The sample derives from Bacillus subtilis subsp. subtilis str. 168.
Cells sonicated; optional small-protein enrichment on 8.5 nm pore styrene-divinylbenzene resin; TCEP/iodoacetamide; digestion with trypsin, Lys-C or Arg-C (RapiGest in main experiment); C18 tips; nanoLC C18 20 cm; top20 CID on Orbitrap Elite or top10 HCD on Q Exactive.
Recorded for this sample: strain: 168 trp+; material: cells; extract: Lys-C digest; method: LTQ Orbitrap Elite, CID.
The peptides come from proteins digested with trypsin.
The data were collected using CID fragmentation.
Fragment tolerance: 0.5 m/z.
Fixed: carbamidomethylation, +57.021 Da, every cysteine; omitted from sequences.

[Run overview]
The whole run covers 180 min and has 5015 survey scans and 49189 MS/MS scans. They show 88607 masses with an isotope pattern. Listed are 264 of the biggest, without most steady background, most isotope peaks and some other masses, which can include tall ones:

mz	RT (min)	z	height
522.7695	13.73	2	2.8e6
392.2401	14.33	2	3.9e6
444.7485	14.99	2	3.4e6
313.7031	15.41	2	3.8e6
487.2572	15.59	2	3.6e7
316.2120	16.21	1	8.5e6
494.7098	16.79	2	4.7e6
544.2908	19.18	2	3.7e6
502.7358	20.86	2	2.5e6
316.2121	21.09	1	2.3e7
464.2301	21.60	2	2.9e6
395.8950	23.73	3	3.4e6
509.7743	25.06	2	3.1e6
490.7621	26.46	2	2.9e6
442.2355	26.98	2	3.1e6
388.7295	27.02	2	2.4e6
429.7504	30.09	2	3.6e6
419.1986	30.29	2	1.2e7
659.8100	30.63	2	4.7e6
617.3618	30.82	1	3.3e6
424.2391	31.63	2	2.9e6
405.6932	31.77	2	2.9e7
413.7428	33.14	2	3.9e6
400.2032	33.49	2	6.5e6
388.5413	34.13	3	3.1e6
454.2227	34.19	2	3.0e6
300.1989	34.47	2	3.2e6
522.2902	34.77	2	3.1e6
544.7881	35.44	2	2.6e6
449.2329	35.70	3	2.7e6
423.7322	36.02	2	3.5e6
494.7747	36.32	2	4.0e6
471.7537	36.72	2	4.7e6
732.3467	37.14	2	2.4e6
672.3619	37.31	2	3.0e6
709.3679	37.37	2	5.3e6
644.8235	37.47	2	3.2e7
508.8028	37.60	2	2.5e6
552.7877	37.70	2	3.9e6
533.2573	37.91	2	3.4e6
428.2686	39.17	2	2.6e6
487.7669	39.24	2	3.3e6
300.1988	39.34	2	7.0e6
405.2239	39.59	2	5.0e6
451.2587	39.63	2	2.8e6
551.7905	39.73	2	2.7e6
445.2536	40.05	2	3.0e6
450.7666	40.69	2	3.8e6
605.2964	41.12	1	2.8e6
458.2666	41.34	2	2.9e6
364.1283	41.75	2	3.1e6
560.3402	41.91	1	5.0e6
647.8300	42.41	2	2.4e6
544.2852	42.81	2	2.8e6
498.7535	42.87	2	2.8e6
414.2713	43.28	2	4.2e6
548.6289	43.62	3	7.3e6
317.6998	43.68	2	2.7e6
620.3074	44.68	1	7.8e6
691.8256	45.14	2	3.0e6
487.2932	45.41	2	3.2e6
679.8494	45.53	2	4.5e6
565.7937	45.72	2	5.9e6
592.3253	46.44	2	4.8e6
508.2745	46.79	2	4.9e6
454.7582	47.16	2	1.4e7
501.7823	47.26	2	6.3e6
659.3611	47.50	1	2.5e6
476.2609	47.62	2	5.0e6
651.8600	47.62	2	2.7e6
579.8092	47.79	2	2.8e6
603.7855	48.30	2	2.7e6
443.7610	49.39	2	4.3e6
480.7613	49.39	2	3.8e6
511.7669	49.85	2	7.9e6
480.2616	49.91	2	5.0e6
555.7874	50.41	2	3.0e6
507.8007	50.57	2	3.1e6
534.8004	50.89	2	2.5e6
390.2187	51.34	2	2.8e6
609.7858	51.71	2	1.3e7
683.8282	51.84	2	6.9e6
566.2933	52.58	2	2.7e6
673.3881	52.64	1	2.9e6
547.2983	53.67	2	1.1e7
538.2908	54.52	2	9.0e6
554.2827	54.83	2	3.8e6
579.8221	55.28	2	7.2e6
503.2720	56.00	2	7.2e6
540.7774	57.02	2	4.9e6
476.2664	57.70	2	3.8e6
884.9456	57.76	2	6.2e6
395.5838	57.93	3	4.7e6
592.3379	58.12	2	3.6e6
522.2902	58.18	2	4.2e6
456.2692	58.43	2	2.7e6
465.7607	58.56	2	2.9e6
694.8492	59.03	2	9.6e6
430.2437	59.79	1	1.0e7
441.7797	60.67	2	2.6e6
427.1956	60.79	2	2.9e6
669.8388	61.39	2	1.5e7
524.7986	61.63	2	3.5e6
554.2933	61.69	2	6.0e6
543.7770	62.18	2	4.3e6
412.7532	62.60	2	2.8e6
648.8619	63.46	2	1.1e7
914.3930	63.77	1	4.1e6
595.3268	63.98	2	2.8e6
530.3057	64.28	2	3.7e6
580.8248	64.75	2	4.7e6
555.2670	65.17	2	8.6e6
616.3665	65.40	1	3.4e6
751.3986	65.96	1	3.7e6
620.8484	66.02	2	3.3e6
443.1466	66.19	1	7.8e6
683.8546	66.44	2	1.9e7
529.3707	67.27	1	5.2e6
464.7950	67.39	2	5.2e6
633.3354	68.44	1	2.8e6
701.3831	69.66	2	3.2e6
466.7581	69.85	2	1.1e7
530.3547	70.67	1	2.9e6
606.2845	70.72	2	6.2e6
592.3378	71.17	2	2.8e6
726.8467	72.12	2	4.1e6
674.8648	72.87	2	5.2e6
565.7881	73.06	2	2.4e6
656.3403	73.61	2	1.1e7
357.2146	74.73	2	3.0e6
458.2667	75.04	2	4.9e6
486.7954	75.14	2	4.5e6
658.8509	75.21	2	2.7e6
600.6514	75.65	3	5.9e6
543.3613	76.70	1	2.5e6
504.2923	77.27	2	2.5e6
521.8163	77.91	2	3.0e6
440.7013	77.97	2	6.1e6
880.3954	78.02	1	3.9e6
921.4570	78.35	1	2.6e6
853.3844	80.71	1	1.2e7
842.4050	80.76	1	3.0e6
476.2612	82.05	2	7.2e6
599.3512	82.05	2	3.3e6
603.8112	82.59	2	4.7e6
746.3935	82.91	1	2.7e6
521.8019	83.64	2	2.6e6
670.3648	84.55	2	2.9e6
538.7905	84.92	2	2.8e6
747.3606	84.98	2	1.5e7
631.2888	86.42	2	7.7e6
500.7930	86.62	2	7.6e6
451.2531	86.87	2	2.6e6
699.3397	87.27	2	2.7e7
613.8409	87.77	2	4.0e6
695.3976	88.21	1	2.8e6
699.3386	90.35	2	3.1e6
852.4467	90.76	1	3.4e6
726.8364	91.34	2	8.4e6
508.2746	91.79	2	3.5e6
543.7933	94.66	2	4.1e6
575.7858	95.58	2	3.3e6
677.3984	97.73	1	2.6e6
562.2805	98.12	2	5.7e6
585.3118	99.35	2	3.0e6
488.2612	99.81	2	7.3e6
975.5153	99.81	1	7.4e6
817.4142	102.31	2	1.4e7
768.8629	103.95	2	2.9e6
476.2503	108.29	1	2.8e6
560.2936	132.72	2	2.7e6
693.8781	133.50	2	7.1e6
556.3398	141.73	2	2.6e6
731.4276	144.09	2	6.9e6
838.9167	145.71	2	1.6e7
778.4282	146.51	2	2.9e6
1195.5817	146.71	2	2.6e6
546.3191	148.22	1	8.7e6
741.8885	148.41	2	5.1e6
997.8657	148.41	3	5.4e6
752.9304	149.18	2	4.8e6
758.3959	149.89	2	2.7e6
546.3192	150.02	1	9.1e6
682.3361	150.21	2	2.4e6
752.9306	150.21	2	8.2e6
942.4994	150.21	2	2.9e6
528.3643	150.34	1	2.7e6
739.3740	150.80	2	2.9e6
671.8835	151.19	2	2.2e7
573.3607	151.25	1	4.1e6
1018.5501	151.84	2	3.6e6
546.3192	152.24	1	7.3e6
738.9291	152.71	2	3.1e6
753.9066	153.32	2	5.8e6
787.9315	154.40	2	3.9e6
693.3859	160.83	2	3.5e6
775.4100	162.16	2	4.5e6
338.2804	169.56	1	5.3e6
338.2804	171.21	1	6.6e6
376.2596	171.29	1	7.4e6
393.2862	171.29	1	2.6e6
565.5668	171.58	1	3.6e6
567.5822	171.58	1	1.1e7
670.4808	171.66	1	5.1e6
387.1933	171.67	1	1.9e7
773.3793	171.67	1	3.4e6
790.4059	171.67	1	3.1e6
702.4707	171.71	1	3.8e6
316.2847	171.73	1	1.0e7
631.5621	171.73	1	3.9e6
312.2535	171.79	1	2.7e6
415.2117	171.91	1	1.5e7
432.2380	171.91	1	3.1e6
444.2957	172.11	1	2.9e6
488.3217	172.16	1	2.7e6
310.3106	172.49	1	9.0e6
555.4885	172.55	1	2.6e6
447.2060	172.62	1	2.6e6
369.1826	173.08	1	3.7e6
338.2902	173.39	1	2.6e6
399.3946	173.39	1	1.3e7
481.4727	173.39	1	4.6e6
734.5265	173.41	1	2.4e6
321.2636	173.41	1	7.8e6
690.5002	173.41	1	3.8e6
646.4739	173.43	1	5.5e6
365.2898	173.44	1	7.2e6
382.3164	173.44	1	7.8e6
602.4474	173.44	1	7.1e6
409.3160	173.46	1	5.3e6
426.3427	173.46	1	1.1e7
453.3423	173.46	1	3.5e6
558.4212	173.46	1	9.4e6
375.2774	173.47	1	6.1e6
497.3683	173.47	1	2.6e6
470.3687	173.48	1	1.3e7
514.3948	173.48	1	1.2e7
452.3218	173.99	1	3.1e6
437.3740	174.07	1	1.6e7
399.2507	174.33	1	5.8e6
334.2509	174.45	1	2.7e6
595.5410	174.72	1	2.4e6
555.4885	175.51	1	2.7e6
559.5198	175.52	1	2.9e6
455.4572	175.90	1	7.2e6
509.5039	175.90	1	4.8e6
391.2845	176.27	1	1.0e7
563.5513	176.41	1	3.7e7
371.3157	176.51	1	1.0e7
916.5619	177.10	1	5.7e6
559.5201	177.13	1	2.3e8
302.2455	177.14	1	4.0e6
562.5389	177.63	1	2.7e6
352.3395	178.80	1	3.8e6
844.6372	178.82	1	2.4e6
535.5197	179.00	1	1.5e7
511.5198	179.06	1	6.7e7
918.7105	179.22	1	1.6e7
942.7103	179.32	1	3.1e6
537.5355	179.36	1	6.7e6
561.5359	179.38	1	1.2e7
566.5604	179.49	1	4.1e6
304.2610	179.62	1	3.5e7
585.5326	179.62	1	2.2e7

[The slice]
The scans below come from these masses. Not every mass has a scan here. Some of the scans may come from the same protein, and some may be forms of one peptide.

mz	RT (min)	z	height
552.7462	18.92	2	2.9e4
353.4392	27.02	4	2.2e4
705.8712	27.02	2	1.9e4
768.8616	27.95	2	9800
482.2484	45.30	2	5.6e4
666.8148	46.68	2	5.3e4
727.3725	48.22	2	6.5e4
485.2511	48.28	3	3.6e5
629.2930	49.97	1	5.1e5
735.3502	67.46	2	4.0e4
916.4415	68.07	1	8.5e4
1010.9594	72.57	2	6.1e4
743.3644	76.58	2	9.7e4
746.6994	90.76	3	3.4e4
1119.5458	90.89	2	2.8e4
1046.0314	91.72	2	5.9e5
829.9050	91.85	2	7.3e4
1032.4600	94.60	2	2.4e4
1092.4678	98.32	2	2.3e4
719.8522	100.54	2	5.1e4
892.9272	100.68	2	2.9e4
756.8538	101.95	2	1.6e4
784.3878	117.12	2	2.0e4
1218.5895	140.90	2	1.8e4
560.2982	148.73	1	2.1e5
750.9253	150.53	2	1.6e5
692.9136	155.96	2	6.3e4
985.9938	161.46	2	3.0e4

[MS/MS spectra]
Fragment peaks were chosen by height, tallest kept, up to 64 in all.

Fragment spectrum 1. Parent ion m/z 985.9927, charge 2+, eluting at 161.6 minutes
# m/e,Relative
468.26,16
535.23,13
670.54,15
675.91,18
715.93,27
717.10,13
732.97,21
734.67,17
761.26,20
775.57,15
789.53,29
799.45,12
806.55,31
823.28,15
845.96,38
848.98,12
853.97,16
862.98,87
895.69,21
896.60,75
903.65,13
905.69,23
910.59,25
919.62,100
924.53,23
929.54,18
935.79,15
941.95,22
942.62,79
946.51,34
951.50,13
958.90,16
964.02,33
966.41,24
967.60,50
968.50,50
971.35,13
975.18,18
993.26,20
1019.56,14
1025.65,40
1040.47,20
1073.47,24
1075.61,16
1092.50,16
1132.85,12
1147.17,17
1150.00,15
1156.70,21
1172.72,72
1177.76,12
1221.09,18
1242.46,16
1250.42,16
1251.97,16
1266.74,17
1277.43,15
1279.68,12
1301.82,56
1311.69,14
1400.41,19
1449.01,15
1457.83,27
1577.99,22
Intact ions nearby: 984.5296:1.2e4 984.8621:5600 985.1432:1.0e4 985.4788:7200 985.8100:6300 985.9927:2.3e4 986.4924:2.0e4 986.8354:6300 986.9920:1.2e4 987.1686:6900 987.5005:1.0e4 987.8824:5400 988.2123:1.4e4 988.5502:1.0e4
What each peak is:
* 799.45 = y6
* 946.51 = y7 +F
* 1075.61 = y8 +E
* 1457.83 = y11 +RLL
* 896.60 = b8
* 1025.65 = b9 +E
* 1172.72 = b10 +F
* 1577.99 = b13 +EFE
* 789.53 = b13²⁺
* 862.98 = b14²⁺ +F
* 670.54 = b6 or y5
* 919.62 = b15²⁺ or y15-H2O²⁺
* 1301.82 = y10 or b11
Peptide matches:
1. DGDIIRLLEFEFEFID, 99%

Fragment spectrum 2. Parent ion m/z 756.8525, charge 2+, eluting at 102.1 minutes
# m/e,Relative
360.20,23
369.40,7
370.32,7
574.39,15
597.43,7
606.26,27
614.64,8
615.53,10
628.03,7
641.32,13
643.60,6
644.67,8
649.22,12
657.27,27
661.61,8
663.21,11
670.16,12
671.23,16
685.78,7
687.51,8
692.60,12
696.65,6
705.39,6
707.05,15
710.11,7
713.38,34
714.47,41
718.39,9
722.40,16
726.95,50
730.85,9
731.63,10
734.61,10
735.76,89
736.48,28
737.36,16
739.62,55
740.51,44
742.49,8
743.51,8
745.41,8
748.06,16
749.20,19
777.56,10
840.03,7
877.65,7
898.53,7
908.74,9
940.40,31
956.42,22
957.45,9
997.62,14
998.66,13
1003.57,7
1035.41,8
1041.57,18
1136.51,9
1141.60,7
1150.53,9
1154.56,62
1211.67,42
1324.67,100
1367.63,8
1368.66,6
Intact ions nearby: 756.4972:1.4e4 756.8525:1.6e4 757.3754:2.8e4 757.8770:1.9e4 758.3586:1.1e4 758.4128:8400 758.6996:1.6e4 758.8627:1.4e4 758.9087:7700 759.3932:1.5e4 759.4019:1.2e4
What each peak is:
* 641.32 = y5
* 997.62 = y8 +DQL
* 670.16 = y11²⁺ +NNI
* 1035.41 = b8
* 1136.51 = b9 +T
* 360.20 = y3-NH3
* 736.48 = y6-H2O
* 748.06 = precursor-H2O²⁺
* 737.36 = y6-H2O+i
Peptide matches:
1. [Carbamyl]-MNNIDQLYTETK, 25%
2. none of these, 75%

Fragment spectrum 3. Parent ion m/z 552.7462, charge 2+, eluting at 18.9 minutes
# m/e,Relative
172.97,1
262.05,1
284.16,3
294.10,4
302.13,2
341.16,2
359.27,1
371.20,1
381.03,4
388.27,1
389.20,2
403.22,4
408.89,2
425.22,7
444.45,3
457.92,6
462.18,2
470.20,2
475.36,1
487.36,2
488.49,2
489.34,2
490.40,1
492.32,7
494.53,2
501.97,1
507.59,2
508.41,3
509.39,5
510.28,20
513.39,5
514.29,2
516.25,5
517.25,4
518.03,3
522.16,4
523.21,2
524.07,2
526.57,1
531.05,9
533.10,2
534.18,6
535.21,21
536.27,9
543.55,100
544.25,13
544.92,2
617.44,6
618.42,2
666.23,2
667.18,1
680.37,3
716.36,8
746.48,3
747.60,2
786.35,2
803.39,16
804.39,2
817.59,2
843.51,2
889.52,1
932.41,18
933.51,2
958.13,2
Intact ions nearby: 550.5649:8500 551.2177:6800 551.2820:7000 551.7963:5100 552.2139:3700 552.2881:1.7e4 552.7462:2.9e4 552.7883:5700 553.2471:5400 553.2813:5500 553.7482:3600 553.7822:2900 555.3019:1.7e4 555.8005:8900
What each peak is:
* 425.22 = y3 +YDK
* 716.36 = y5 +YQ
* 803.39 = y6 +S
* 932.41 = y7 +E
* 389.20 = b4
* 680.37 = b6 +YQ
* 284.16 = b3-H2O
* 534.18 = b5-H2O
* 535.21 = y4-H2O or b5-NH3
* 543.55 = precursor-H2O²⁺
* 804.39 = y6+i
* 933.51 = y7+i
Peptide matches:
1. ATESYQYDK, 99%

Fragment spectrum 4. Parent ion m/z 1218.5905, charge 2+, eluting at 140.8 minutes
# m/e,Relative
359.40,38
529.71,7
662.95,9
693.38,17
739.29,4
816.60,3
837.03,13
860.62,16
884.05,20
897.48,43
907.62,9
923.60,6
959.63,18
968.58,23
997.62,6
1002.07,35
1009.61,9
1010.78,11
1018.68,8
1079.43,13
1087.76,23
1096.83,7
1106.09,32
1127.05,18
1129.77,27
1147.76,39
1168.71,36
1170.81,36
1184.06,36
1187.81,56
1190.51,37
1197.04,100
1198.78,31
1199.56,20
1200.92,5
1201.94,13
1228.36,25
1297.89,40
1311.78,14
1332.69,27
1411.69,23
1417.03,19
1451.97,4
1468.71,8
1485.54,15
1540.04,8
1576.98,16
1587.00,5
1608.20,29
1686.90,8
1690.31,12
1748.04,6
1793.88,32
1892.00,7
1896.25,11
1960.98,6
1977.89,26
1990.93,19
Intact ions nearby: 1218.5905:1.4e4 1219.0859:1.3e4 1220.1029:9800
What each peak is:
* 860.62 = y8
* 959.63 = y9 +V
* 1087.76 = y10 +Q
* 1200.92 = y11 +I
* 1297.89 = y12 +P
* 1411.69 = y13 +N
* 1468.71 = y14 +G
* 1540.04 = y15 +A
* 1002.07 = y19²⁺
* 1147.76 = y21²⁺ +QY
* 897.48 = b7
* 968.58 = b8 +A
* 1576.98 = b14
* 1990.93 = b18
* 1451.97 = y14-NH3
* 1332.69 = b12-NH3
* 997.62 = a9
* 1892.00 = a17
Peptide matches:
1. [Carbamyl]-VQYGYNEAGNPIQVIDDAEGLK, 90%

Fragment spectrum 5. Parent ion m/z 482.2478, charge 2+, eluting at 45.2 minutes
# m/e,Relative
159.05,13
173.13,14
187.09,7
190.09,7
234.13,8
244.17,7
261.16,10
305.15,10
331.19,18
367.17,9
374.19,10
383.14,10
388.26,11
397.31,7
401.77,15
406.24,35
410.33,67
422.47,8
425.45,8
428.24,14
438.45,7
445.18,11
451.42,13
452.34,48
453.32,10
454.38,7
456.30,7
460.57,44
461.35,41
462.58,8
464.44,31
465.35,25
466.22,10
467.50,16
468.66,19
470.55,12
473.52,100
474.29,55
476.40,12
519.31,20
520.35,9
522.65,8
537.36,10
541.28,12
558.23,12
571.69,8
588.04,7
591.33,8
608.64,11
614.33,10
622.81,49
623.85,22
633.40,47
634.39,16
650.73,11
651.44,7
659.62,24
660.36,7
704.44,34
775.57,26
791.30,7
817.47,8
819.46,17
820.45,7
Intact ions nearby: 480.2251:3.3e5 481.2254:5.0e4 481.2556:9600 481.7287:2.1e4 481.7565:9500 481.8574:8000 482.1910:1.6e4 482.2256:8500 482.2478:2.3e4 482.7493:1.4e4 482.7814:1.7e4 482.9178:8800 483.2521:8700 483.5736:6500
What each peak is:
* 234.13 = y2 +SK
* 305.15 = y3 +A
* 406.24 = y4 +T
* 519.31 = y5 +L
* 633.40 = y6 +N
* 819.46 = y7 +W
* 410.33 = y7²⁺
* 331.19 = b3 +SGW
* 445.18 = b4 +N
* 558.23 = b5 +L
* 817.47 = b8 +TAS
* 388.26 = y4-H2O
* 428.24 = b4-NH3
* 541.28 = b5-NH3
* 473.52 = precursor-H2O²⁺
* 159.05 = immonium W
* 520.35 = y5+i
* 634.39 = y6+i
* 820.45 = y7+i
Peptide matches:
1. SGWNLTASK, 99%

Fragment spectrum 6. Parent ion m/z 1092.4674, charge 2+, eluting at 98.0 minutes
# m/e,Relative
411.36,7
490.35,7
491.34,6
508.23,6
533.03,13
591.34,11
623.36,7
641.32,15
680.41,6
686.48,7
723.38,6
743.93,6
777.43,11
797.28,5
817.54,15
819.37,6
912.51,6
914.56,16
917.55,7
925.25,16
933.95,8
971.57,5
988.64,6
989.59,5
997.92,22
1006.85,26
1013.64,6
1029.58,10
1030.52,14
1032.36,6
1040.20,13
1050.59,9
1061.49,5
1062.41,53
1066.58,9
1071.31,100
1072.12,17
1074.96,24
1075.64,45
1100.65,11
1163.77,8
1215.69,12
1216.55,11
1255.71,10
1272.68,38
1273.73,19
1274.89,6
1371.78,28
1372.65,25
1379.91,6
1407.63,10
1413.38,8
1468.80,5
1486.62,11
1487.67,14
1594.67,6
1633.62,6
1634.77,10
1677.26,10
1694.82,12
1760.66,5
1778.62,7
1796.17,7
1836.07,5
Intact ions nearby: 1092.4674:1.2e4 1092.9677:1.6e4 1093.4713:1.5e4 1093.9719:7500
What each peak is:
* 490.35 = y4
* 591.34 = y5 +T
* 777.43 = y6 +W
* 914.56 = y7 +H
* 1029.58 = y8 +D
* 1100.65 = y9 +A
* 1215.69 = y10 +D
* 1272.68 = y11 +G
* 1371.78 = y12 +V
* 686.48 = y12²⁺
* 1486.62 = y13 +D
* 743.93 = y13²⁺
* 817.54 = y14²⁺ +F
* 925.25 = y16²⁺ +QS
* 1006.85 = y17²⁺ +Y
* 912.51 = b7
* 1407.63 = b12
* 1694.82 = b14 +WT
* 1255.71 = y11-NH3
* 1468.80 = y13-H2O
* 680.41 = b5-H2O
* 1066.58 = b9-H2O
* 1216.55 = y10+i
* 1273.73 = y11+i
* 1372.65 = y12+i
Peptide matches:
1. [Carbamyl]-EYQSFDVGDADHWTTQNK, 85%
2. none of these, 15%

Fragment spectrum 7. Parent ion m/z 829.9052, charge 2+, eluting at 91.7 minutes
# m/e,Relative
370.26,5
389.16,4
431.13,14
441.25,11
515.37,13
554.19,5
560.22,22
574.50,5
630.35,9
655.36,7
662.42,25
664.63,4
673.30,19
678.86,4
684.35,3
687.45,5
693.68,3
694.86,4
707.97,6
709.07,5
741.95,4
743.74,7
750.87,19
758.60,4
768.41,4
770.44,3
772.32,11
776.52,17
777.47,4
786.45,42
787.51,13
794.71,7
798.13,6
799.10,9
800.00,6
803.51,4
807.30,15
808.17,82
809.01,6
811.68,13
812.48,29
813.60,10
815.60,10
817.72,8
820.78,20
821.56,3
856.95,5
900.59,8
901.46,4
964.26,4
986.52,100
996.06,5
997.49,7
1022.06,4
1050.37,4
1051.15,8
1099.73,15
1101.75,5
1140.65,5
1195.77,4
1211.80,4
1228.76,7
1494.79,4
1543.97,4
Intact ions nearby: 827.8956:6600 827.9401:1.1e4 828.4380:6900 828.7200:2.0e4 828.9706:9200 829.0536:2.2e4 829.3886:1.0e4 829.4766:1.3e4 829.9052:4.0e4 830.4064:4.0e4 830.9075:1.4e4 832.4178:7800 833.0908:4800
What each peak is: none made
Peptide matches: no confident match

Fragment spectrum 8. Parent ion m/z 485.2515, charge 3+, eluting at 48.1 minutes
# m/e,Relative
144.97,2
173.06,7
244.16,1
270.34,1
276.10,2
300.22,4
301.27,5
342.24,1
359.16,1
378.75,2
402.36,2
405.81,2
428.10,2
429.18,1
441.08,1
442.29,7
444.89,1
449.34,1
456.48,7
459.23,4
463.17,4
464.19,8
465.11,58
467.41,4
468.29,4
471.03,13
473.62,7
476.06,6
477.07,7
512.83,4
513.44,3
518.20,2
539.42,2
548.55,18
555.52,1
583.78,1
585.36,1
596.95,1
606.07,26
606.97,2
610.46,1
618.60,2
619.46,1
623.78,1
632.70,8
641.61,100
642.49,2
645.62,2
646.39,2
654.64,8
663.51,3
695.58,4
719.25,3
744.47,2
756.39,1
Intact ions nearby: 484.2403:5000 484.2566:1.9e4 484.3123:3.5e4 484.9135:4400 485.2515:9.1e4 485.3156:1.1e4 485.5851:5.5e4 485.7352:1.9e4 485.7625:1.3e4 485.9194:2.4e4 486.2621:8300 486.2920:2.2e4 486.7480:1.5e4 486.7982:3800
What each peak is:
* 456.48 = y8²⁺
* 512.83 = y9²⁺ +L
* 548.55 = y10²⁺ +A
* 606.07 = y11²⁺ +D
* 641.61 = y12²⁺ +A
* 173.06 = b1 +[Carbamyl]-E
* 654.64 = b12²⁺
* 632.70 = y12-H2O²⁺ or y12-NH3²⁺
Peptide matches:
1. [Carbamyl]-EADALTRDHIAAK, 85%
2. none of these, 15%

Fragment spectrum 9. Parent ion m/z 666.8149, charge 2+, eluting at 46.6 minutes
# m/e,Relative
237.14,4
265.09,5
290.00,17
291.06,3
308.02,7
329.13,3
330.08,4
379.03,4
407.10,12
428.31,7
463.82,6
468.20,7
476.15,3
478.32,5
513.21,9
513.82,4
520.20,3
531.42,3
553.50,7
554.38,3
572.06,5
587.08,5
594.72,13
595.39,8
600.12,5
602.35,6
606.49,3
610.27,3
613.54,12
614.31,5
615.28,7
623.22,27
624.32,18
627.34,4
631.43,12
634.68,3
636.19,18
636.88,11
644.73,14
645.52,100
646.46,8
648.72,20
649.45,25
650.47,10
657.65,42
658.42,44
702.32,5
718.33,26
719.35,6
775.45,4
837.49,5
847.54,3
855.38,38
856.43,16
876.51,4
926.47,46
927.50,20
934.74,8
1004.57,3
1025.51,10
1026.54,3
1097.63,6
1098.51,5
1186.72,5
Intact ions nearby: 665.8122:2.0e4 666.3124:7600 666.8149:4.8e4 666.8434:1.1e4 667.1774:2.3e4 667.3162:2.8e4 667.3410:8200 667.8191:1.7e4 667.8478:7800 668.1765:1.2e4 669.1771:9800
What each peak is:
* 468.20 = y4
* 631.43 = y5 +Y
* 718.33 = y6 +S
* 855.38 = y7 +H
* 428.31 = y7²⁺
* 926.47 = y8 +A
* 463.82 = y8²⁺
* 1025.51 = y9 +V
* 513.21 = y9²⁺
* 594.72 = y10²⁺ +Y
* 308.02 = b2 +[Carbamyl]-TY
* 407.10 = b3 +V
* 478.32 = b4 +A
* 615.28 = b5 +H
* 702.32 = b6 +S
* 290.00 = b2-H2O
* 657.65 = precursor-H2O²⁺
* 719.35 = y6+i
* 856.43 = y7+i
* 927.50 = y8+i
* 1026.54 = y9+i
Peptide matches:
1. [Carbamyl]-TYVAHSYYGTK, 85%
2. none of these, 15%

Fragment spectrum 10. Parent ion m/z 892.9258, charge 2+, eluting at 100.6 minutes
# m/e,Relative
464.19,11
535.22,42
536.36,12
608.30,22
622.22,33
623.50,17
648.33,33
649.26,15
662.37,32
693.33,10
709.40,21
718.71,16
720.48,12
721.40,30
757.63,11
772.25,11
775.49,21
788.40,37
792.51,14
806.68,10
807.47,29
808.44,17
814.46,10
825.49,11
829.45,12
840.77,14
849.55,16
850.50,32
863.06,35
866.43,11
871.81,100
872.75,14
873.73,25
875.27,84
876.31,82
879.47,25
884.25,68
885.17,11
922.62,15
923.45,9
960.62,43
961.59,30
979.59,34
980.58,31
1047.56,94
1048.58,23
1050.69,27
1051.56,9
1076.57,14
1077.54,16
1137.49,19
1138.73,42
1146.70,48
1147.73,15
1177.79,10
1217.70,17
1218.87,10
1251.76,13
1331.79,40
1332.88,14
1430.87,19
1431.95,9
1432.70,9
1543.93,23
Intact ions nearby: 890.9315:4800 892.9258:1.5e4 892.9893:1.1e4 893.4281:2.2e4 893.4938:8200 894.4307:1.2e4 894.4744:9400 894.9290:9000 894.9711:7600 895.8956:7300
What each peak is:
* 608.30 = y5
* 709.40 = y6 +T
* 922.62 = y8 +NV
* 979.59 = y9 +G
* 1050.69 = y10 +A
* 1137.49 = y11 +S
* 464.19 = b3 +[Carbamyl]-EYQ
* 535.22 = b4 +A
* 648.33 = b5 +I
* 1076.57 = b10
* 788.40 = b7-H2O
* 1432.70 = b13-H2O or y14-NH3
* 884.25 = precursor-H2O²⁺
* 536.36 = b4+i
* 649.26 = b5+i
* 923.45 = y8+i
* 1051.56 = y10+i
Peptide matches:
1. [Carbamyl]-EYQAISAGNVTSWSTK, 90%

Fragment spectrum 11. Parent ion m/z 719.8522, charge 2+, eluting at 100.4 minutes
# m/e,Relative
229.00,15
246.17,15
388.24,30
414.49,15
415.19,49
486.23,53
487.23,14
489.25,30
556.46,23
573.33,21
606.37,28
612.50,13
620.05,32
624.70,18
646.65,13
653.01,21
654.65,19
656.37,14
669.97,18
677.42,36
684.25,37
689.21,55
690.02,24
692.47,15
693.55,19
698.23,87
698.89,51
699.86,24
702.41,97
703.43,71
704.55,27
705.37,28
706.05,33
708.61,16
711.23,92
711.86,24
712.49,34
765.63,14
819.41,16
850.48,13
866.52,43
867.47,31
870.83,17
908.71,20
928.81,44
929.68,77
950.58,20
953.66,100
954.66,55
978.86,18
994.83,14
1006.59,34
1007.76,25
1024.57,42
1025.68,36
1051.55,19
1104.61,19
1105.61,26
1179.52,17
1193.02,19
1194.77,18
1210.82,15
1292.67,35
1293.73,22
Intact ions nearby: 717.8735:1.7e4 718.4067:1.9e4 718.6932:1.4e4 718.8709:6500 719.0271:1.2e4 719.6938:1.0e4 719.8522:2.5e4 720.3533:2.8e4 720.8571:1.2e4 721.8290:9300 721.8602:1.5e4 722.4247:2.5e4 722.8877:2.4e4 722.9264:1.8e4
What each peak is:
* 246.17 = y2 +VK
* 388.24 = y4 +AA
* 489.25 = y5 +T
* 703.43 = y7 +DV
* 866.52 = y8 +Y
* 953.66 = y9 +S
* 1024.57 = y10 +A
* 669.97 = y12²⁺ +QW
* 229.00 = b2 +[Carbamyl]-GQ
* 415.19 = b3 +W
* 486.23 = b4 +A
* 573.33 = b5 +S
* 1051.55 = b9
* 1292.67 = b12 +AAV
* 711.23 = precursor-H2O²⁺
* 487.23 = b4+i
* 704.55 = y7+i
* 954.66 = y9+i
* 1293.73 = b12+i
Peptide matches:
1. [Carbamyl]-GQWASYDVTAAVK, 85%
2. none of these, 15%

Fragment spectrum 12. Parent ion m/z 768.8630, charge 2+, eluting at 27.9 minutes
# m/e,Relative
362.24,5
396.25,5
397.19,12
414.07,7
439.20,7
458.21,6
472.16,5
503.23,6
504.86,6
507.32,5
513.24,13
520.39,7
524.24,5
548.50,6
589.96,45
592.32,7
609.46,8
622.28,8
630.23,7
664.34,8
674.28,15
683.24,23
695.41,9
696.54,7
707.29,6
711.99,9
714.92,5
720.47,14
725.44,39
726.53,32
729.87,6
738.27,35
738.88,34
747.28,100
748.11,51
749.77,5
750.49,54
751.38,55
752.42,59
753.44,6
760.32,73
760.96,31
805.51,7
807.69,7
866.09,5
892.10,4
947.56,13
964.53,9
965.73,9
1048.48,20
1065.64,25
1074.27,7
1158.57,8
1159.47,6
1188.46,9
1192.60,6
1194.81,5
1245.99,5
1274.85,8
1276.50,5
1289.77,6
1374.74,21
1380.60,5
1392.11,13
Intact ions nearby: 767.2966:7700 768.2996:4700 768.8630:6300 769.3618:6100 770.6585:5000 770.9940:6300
What each peak is:
* 362.24 = y3 +NTK
* 592.32 = y5 +TE
* 964.53 = y8 +SER
* 1065.64 = y9 +T
* 589.96 = y10²⁺ +I
* 683.24 = y12²⁺ +GE
* 472.16 = b4
* 947.56 = y8-NH3
* 1048.48 = y9-NH3
* 1158.57 = b10-NH3
* 760.32 = precursor-H2O²⁺
* 1159.47 = b10-NH3+i
Peptide matches:
1. [Carbamyl]-EGEITSERTENTK, 80%
2. none of these, 20%

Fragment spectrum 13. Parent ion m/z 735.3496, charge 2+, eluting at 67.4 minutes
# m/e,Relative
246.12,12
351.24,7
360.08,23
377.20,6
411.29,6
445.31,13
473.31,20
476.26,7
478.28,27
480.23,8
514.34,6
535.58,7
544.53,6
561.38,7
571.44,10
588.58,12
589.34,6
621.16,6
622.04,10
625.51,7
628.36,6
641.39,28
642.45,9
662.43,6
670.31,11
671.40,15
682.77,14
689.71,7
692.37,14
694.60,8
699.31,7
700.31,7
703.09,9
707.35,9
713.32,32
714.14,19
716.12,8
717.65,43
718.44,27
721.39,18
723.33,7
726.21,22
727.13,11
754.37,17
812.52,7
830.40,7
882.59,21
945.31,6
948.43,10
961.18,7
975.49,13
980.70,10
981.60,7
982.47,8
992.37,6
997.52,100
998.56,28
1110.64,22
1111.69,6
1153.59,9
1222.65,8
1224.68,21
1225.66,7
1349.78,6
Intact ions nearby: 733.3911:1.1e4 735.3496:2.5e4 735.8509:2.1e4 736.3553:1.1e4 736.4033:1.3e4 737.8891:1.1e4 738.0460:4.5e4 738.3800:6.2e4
What each peak is:
* 377.20 = y3 +ETK
* 478.28 = y4 +T
* 641.39 = y5 +Y
* 754.37 = y6 +L
* 882.59 = y7 +Q
* 997.52 = y8 +D
* 1110.64 = y9 +I
* 1224.68 = y10 +N
* 246.12 = b2 +MN
* 360.08 = b3 +N
* 473.31 = b4 +I
* 992.37 = b8
* 1222.65 = b10 +TE
* 699.31 = b6-NH3
* 812.52 = b7-NH3
* 975.49 = b8-NH3
* 445.31 = a4
* 726.21 = precursor-H2O²⁺
* 642.45 = y5+i
* 998.56 = y8+i
* 1111.69 = y9+i
* 1225.66 = y10+i
Peptide matches:
1. MNNIDQLYTETK, 99%

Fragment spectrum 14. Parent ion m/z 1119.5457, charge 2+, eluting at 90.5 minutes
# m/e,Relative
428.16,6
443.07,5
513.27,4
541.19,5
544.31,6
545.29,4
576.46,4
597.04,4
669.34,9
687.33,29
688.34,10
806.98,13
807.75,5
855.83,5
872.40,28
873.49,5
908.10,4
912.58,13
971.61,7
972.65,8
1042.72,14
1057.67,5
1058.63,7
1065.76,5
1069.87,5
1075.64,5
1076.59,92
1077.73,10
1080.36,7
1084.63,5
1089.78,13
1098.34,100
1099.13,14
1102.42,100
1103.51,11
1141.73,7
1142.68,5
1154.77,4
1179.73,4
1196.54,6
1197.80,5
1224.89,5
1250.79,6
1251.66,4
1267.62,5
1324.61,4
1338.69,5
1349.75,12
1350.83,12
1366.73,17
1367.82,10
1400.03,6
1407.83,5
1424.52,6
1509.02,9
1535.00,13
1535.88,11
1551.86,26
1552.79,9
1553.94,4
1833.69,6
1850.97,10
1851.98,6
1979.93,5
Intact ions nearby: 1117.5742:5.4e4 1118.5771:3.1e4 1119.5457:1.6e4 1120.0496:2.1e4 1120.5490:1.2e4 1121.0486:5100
What each peak is:
* 687.33 = y6
* 872.40 = y8 +GQ
* 971.61 = y9 +V
* 1042.72 = y10 +A
* 1141.73 = y11 +V
* 806.98 = y15²⁺
* 908.10 = y17²⁺ +SD
* 1069.87 = y19²⁺ +YC
* 1196.54 = b10
* 1267.62 = b11 +A
* 1366.73 = b12 +V
* 1551.86 = b14 +GQ
* 1850.97 = b17 +PSD
* 669.34 = y6-H2O
* 1224.89 = y12-H2O
* 1080.36 = b9-NH3
* 1179.73 = b10-NH3
* 1250.79 = b11-NH3
* 1349.75 = b12-NH3
* 1338.69 = a12
* 688.34 = y6+i
* 873.49 = y8+i
* 1142.68 = y11+i
* 1251.66 = b11-NH3+i
* 1350.83 = b12-NH3+i
* 1367.82 = b12+i
* 1552.79 = b14+i
* 1851.98 = b17+i
Peptide matches:
1. [Carbamyl]-GYCSDITRTVAVGQPSDQLK, 40%
2. none of these, 60%

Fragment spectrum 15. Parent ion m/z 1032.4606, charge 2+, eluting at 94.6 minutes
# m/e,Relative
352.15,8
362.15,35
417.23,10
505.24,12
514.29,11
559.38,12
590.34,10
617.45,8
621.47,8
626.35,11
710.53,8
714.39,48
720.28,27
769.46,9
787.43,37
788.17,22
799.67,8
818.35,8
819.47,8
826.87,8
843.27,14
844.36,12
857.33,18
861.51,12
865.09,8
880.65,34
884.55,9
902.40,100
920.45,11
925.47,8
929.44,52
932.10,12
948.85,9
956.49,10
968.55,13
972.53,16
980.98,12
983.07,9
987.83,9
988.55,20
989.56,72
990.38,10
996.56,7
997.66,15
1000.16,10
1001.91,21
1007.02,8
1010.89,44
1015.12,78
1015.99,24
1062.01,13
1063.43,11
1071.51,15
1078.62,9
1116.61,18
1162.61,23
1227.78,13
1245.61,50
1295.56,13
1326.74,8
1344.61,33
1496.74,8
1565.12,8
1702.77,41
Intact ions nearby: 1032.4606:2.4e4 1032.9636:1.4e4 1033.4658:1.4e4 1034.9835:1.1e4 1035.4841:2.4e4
What each peak is:
* 362.15 = y4
* 787.43 = y8
* 902.40 = y9 +D
* 1116.61 = y11 +DV
* 1245.61 = y12 +E
* 1344.61 = y13 +V
* 865.09 = y17²⁺
* 929.44 = y18²⁺ +E
* 621.47 = b5
* 720.28 = b6 +V
* 819.47 = b7 +V
* 1063.43 = b9 +ED
* 1162.61 = b10 +V
* 1702.77 = b15
* 769.46 = y8-H2O
* 1326.74 = y13-H2O
* 920.45 = a8
Peptide matches:
1. [Carbamyl]-YEGNNVVEDVDPNDVGTGK, 90%

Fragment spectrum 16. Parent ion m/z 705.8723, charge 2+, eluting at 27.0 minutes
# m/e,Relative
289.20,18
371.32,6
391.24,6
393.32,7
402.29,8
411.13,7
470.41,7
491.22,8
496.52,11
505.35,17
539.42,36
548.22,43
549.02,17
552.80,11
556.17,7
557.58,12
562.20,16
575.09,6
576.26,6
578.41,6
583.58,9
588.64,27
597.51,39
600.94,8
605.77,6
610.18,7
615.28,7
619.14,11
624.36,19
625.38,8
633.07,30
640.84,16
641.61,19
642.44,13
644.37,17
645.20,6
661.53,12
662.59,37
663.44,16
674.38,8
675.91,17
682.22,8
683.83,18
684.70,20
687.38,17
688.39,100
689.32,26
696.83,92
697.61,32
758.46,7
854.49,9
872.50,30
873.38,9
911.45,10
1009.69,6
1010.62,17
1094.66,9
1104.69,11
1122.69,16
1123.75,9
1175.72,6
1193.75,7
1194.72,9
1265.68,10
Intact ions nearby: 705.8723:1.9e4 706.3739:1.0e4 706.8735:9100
Against scan 8, the neutral mass is about 43.00 Da lighter. The peaks in common include that scan's y10²⁺ and y12²⁺. Moved by the same mass, divided by the ion's charge: scan 8's b12²⁺ to 633.07.
What each peak is:
* 289.20 = y3 +AAK
* 402.29 = y4 +I
* 539.42 = y5 +H
* 911.45 = y8 +TRD
* 548.22 = y10²⁺ +AL
* 641.61 = y12²⁺ +AD
* 872.50 = b8
* 1009.69 = b9 +H
* 505.35 = b9²⁺
* 1122.69 = b10 +I
* 597.51 = b11²⁺ +A
* 633.07 = b12²⁺ +A
* 854.49 = b8-H2O
* 1104.69 = b10-H2O
* 1175.72 = b11-H2O
* 1094.66 = a10
* 696.83 = precursor-H2O²⁺
* 873.38 = b8+i
* 1123.75 = b10+i
Peptide matches:
1. EADALTRDHIAAK, 99%

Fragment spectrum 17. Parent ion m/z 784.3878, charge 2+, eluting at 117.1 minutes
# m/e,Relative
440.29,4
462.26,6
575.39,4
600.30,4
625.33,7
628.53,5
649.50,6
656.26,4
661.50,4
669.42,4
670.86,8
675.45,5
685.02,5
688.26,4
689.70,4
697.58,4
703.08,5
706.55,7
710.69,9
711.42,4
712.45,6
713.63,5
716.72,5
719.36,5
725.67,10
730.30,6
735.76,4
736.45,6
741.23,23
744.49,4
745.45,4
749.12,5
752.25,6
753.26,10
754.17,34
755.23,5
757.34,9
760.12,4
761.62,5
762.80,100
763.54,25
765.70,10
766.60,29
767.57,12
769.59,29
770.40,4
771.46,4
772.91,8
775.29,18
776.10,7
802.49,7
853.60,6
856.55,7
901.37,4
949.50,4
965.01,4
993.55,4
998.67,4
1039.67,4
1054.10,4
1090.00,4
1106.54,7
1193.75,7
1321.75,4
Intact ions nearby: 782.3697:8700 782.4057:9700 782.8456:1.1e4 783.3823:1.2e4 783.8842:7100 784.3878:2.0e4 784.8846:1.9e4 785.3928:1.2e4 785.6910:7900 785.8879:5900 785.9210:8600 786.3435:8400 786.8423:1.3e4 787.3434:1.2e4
What each peak is:
* 462.26 = y3 +WEK
* 575.39 = y4 +I
* 802.49 = y6 +NL
* 766.60 = b7
* 993.55 = b9 +NL
* 1106.54 = b10 +I
* 710.69 = y12-H2O²⁺
* 775.29 = precursor-H2O²⁺
* 767.57 = b7+i
Peptide matches:
1. [Carbamyl]-SSQTGYVNLIWEK, 85%
2. none of these, 15%

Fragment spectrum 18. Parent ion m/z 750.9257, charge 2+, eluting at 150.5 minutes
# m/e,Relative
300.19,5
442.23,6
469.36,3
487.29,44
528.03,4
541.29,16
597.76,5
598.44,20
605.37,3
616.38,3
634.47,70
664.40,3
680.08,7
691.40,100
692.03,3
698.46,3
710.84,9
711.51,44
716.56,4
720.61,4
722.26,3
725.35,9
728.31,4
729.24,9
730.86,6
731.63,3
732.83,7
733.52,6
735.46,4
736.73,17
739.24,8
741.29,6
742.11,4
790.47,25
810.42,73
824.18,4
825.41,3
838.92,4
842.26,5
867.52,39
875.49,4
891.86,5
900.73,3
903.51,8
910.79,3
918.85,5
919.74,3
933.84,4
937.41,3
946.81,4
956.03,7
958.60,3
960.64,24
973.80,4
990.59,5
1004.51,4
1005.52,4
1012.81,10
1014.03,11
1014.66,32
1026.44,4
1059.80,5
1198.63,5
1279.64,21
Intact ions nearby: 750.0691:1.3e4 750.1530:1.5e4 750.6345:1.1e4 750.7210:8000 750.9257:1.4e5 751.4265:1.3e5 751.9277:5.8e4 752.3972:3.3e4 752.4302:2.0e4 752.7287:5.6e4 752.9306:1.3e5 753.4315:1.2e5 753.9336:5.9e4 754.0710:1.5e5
What each peak is:
* 487.29 = y5
* 634.47 = y6 +F
* 691.40 = y7 +G
* 790.47 = y8 +V
* 903.51 = y9 +L
* 960.64 = y10 +G
* 680.08 = y14²⁺
* 442.23 = b4
* 541.29 = b5 +V
* 598.44 = b6 +G
* 711.51 = b7 +L
* 810.42 = b8 +V
* 867.52 = b9 +G
* 1014.66 = b10 +F
* 1198.63 = b12 +PS
* 469.36 = y5-H2O
* 616.38 = y6-H2O
* 1279.64 = b13-H2O
Peptide matches:
1. [Carbamyl]-VLADVGLVGFPSVGK, 90%

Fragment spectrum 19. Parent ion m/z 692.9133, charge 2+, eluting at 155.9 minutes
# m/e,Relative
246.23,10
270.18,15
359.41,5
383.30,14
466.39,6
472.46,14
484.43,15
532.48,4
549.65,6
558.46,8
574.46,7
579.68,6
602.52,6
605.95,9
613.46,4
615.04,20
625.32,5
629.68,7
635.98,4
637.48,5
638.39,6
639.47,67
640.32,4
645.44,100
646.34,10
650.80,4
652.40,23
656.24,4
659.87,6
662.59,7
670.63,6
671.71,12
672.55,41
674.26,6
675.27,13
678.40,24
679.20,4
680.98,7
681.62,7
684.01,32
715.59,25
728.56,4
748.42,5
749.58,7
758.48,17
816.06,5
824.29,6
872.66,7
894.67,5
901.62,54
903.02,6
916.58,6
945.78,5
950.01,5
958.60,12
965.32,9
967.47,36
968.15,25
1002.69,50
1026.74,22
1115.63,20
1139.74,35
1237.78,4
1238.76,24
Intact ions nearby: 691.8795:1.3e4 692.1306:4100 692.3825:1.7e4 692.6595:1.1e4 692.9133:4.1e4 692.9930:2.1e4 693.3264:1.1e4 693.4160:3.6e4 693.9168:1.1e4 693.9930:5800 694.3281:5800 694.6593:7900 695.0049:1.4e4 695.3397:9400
What each peak is:
* 246.23 = y2 +VK
* 359.41 = y3 +I
* 472.46 = y4 +L
* 715.59 = y6 +DQ
* 901.62 = y7 +W
* 1002.69 = y8 +T
* 1115.63 = y9 +L
* 558.46 = y9²⁺
* 615.04 = y10²⁺ +I
* 270.18 = b2 +[Carbamyl]-LI
* 383.30 = b3 +L
* 484.43 = b4 +T
* 670.63 = b5 +W
* 1026.74 = b8 +DQL
* 1139.74 = b9 +I
* 1238.76 = b10 +V
* 605.95 = y10-H2O²⁺
* 466.39 = b4-H2O
* 652.40 = b5-H2O
* 684.01 = precursor-H2O²⁺
Peptide matches:
1. [Carbamyl]-LILTWDQLIVK, 85%
2. none of these, 15%

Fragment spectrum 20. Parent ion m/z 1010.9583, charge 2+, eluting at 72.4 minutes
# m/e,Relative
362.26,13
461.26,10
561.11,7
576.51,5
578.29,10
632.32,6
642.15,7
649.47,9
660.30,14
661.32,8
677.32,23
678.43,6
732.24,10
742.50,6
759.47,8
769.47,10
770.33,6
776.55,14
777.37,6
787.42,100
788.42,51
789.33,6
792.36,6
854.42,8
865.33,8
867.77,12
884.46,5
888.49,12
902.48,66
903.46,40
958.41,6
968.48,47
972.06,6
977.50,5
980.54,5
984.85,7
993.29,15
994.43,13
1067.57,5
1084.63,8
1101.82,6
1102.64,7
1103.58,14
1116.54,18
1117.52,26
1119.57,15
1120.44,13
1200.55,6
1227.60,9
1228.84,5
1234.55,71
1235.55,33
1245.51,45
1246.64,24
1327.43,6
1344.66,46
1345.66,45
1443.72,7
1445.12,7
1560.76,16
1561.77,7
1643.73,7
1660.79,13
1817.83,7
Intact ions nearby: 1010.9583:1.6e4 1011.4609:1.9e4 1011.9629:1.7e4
Against scan 15, this peptide measures about 43.00 Da lighter. Recurring here: scan 15's y4, y8, y9, y11, y12, y13 and y17²⁺. Shifted by that mass: that scan's b5 to 578.29, b6 to 677.32, b7 to 776.55, b10 to 1119.57.
What each peak is:
* 362.26 = y4
* 461.26 = y5 +V
* 576.51 = y6 +D
* 787.42 = y8 +PN
* 902.48 = y9 +D
* 1116.54 = y11 +DV
* 1245.51 = y12 +E
* 1344.66 = y13 +V
* 1443.72 = y14 +V
* 865.33 = y17²⁺ +GNN
* 578.29 = b5
* 677.32 = b6 +V
* 776.55 = b7 +V
* 1119.57 = b10 +EDV
* 1234.55 = b11 +D
* 1560.76 = b14 +PND
* 1817.83 = b17 +VGT
* 769.47 = y8-H2O
* 884.46 = y9-H2O
* 1227.60 = y12-H2O
* 561.11 = b5-NH3
* 660.30 = b6-NH3
* 759.47 = b7-NH3
* 888.49 = b8-NH3
* 1102.64 = b10-NH3
* 649.47 = a6
* 661.32 = b6-NH3+i
* 678.43 = b6+i
* 777.37 = b7+i
* 788.42 = y8+i
* 903.46 = y9+i
* 1120.44 = b10+i
* 1235.55 = b11+i
* 1246.64 = y12+i
* 1345.66 = y13+i
* 1561.77 = b14+i
Peptide matches:
1. YEGNNVVEDVDPNDVGTGK, 99%

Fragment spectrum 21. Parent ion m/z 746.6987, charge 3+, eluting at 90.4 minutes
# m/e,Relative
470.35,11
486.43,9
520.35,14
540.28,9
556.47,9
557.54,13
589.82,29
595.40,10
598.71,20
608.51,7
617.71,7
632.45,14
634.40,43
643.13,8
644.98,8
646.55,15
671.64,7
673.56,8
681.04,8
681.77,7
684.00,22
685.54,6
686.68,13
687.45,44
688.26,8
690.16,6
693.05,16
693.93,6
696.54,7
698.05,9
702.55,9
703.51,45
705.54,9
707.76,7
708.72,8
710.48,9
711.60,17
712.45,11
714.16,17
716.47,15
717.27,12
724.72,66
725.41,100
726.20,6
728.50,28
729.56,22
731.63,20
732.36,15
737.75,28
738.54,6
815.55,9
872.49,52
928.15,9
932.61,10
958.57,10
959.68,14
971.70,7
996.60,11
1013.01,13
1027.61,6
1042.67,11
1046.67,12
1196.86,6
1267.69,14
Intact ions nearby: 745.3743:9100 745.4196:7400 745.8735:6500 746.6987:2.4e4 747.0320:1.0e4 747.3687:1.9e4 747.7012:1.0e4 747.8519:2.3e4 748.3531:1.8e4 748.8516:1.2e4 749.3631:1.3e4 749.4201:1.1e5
What each peak is: none made
Peptide matches: no peptide assigned

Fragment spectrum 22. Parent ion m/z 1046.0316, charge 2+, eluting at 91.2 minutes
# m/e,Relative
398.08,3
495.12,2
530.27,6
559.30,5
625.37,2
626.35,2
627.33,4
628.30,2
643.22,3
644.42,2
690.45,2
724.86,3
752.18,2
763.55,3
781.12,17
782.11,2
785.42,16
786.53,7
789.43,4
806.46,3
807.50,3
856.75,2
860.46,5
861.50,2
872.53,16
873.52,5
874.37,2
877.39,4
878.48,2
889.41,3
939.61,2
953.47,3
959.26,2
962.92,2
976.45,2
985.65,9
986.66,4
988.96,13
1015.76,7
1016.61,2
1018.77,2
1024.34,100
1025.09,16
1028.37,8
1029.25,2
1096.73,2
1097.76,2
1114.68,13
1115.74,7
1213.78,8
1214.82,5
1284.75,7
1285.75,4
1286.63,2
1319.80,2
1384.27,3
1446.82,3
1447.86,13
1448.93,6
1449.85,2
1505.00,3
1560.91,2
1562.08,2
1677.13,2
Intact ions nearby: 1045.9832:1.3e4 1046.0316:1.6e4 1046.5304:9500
What each peak is:
* 724.86 = y12²⁺
* 530.27 = b4
* 643.22 = b5 +L
* 1446.82 = b12
* 627.33 = y5-H2O
* 398.08 = b3-H2O
* 626.35 = b5-NH3
Peptide matches:
1. [Carbamyl]-WDANLKAYVLKTGYYDK, 35%
2. none of these, 65%

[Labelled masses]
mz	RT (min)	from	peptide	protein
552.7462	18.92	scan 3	ATESYQYDK	wapA
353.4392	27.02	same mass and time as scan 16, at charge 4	EADALTRDHIAAK	yqhT
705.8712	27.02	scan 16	EADALTRDHIAAK	yqhT
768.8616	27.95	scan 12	[Carbamyl]-EGEITSERTENTK (uncertain)	wapA, if the peptide is right
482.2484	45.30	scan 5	SGWNLTASK	wapA
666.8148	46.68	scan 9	[Carbamyl]-TYVAHSYYGTK	wapA
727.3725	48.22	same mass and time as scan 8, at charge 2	[Carbamyl]-EADALTRDHIAAK	yqhT
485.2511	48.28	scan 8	[Carbamyl]-EADALTRDHIAAK	yqhT
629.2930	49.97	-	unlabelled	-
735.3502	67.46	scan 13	MNNIDQLYTETK	fliT
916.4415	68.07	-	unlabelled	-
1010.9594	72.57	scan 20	YEGNNVVEDVDPNDVGTGK	wapA
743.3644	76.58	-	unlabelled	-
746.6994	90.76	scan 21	unlabelled	-
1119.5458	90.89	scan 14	[Carbamyl]-GYCSDITRTVAVGQPSDQLK (only a guess)	yqhT, if the peptide is right
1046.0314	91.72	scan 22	[Carbamyl]-WDANLKAYVLKTGYYDK (only a guess)	wapA, if the peptide is right
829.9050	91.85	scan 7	unlabelled	-
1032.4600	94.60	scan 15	[Carbamyl]-YEGNNVVEDVDPNDVGTGK	wapA
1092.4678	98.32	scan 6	[Carbamyl]-EYQSFDVGDADHWTTQNK	wapA
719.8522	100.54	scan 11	[Carbamyl]-GQWASYDVTAAVK	wapA
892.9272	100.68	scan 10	[Carbamyl]-EYQAISAGNVTSWSTK	wapA
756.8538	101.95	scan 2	[Carbamyl]-MNNIDQLYTETK (only a guess)	fliT, if the peptide is right
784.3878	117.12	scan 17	[Carbamyl]-SSQTGYVNLIWEK	wapA
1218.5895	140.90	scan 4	[Carbamyl]-VQYGYNEAGNPIQVIDDAEGLK	wapA
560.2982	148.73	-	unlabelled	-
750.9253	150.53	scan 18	[Carbamyl]-VLADVGLVGFPSVGK	obg
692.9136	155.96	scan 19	[Carbamyl]-LILTWDQLIVK	fliT
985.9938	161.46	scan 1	DGDIIRLLEFEFEFID	obg

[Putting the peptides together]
- Scans 1 and 18: 2 peptides of GTPase Obg (obg, P20964). These scans cover residues 157-171 and 413-428 of its 428 residues.
- Scans 3, 4, 5, 6, 9, 10, 11, 15, 17 and 20: 9 peptides of tRNA nuclease WapA (wapA, Q07833). These scans cover residues 384-394, 431-443, 529-544, 766-778, 794-811, 1157-1178, 1185-1212 and 1302-1310 of its 2334 residues. Scans 12 and 22 may belong here too.
- Scans 13 and 19: 2 peptides of Flagellar protein FliT (fliT, P39740). These scans cover residues 1-12 and 59-69 of its 113 residues. Scan 2 may belong here too.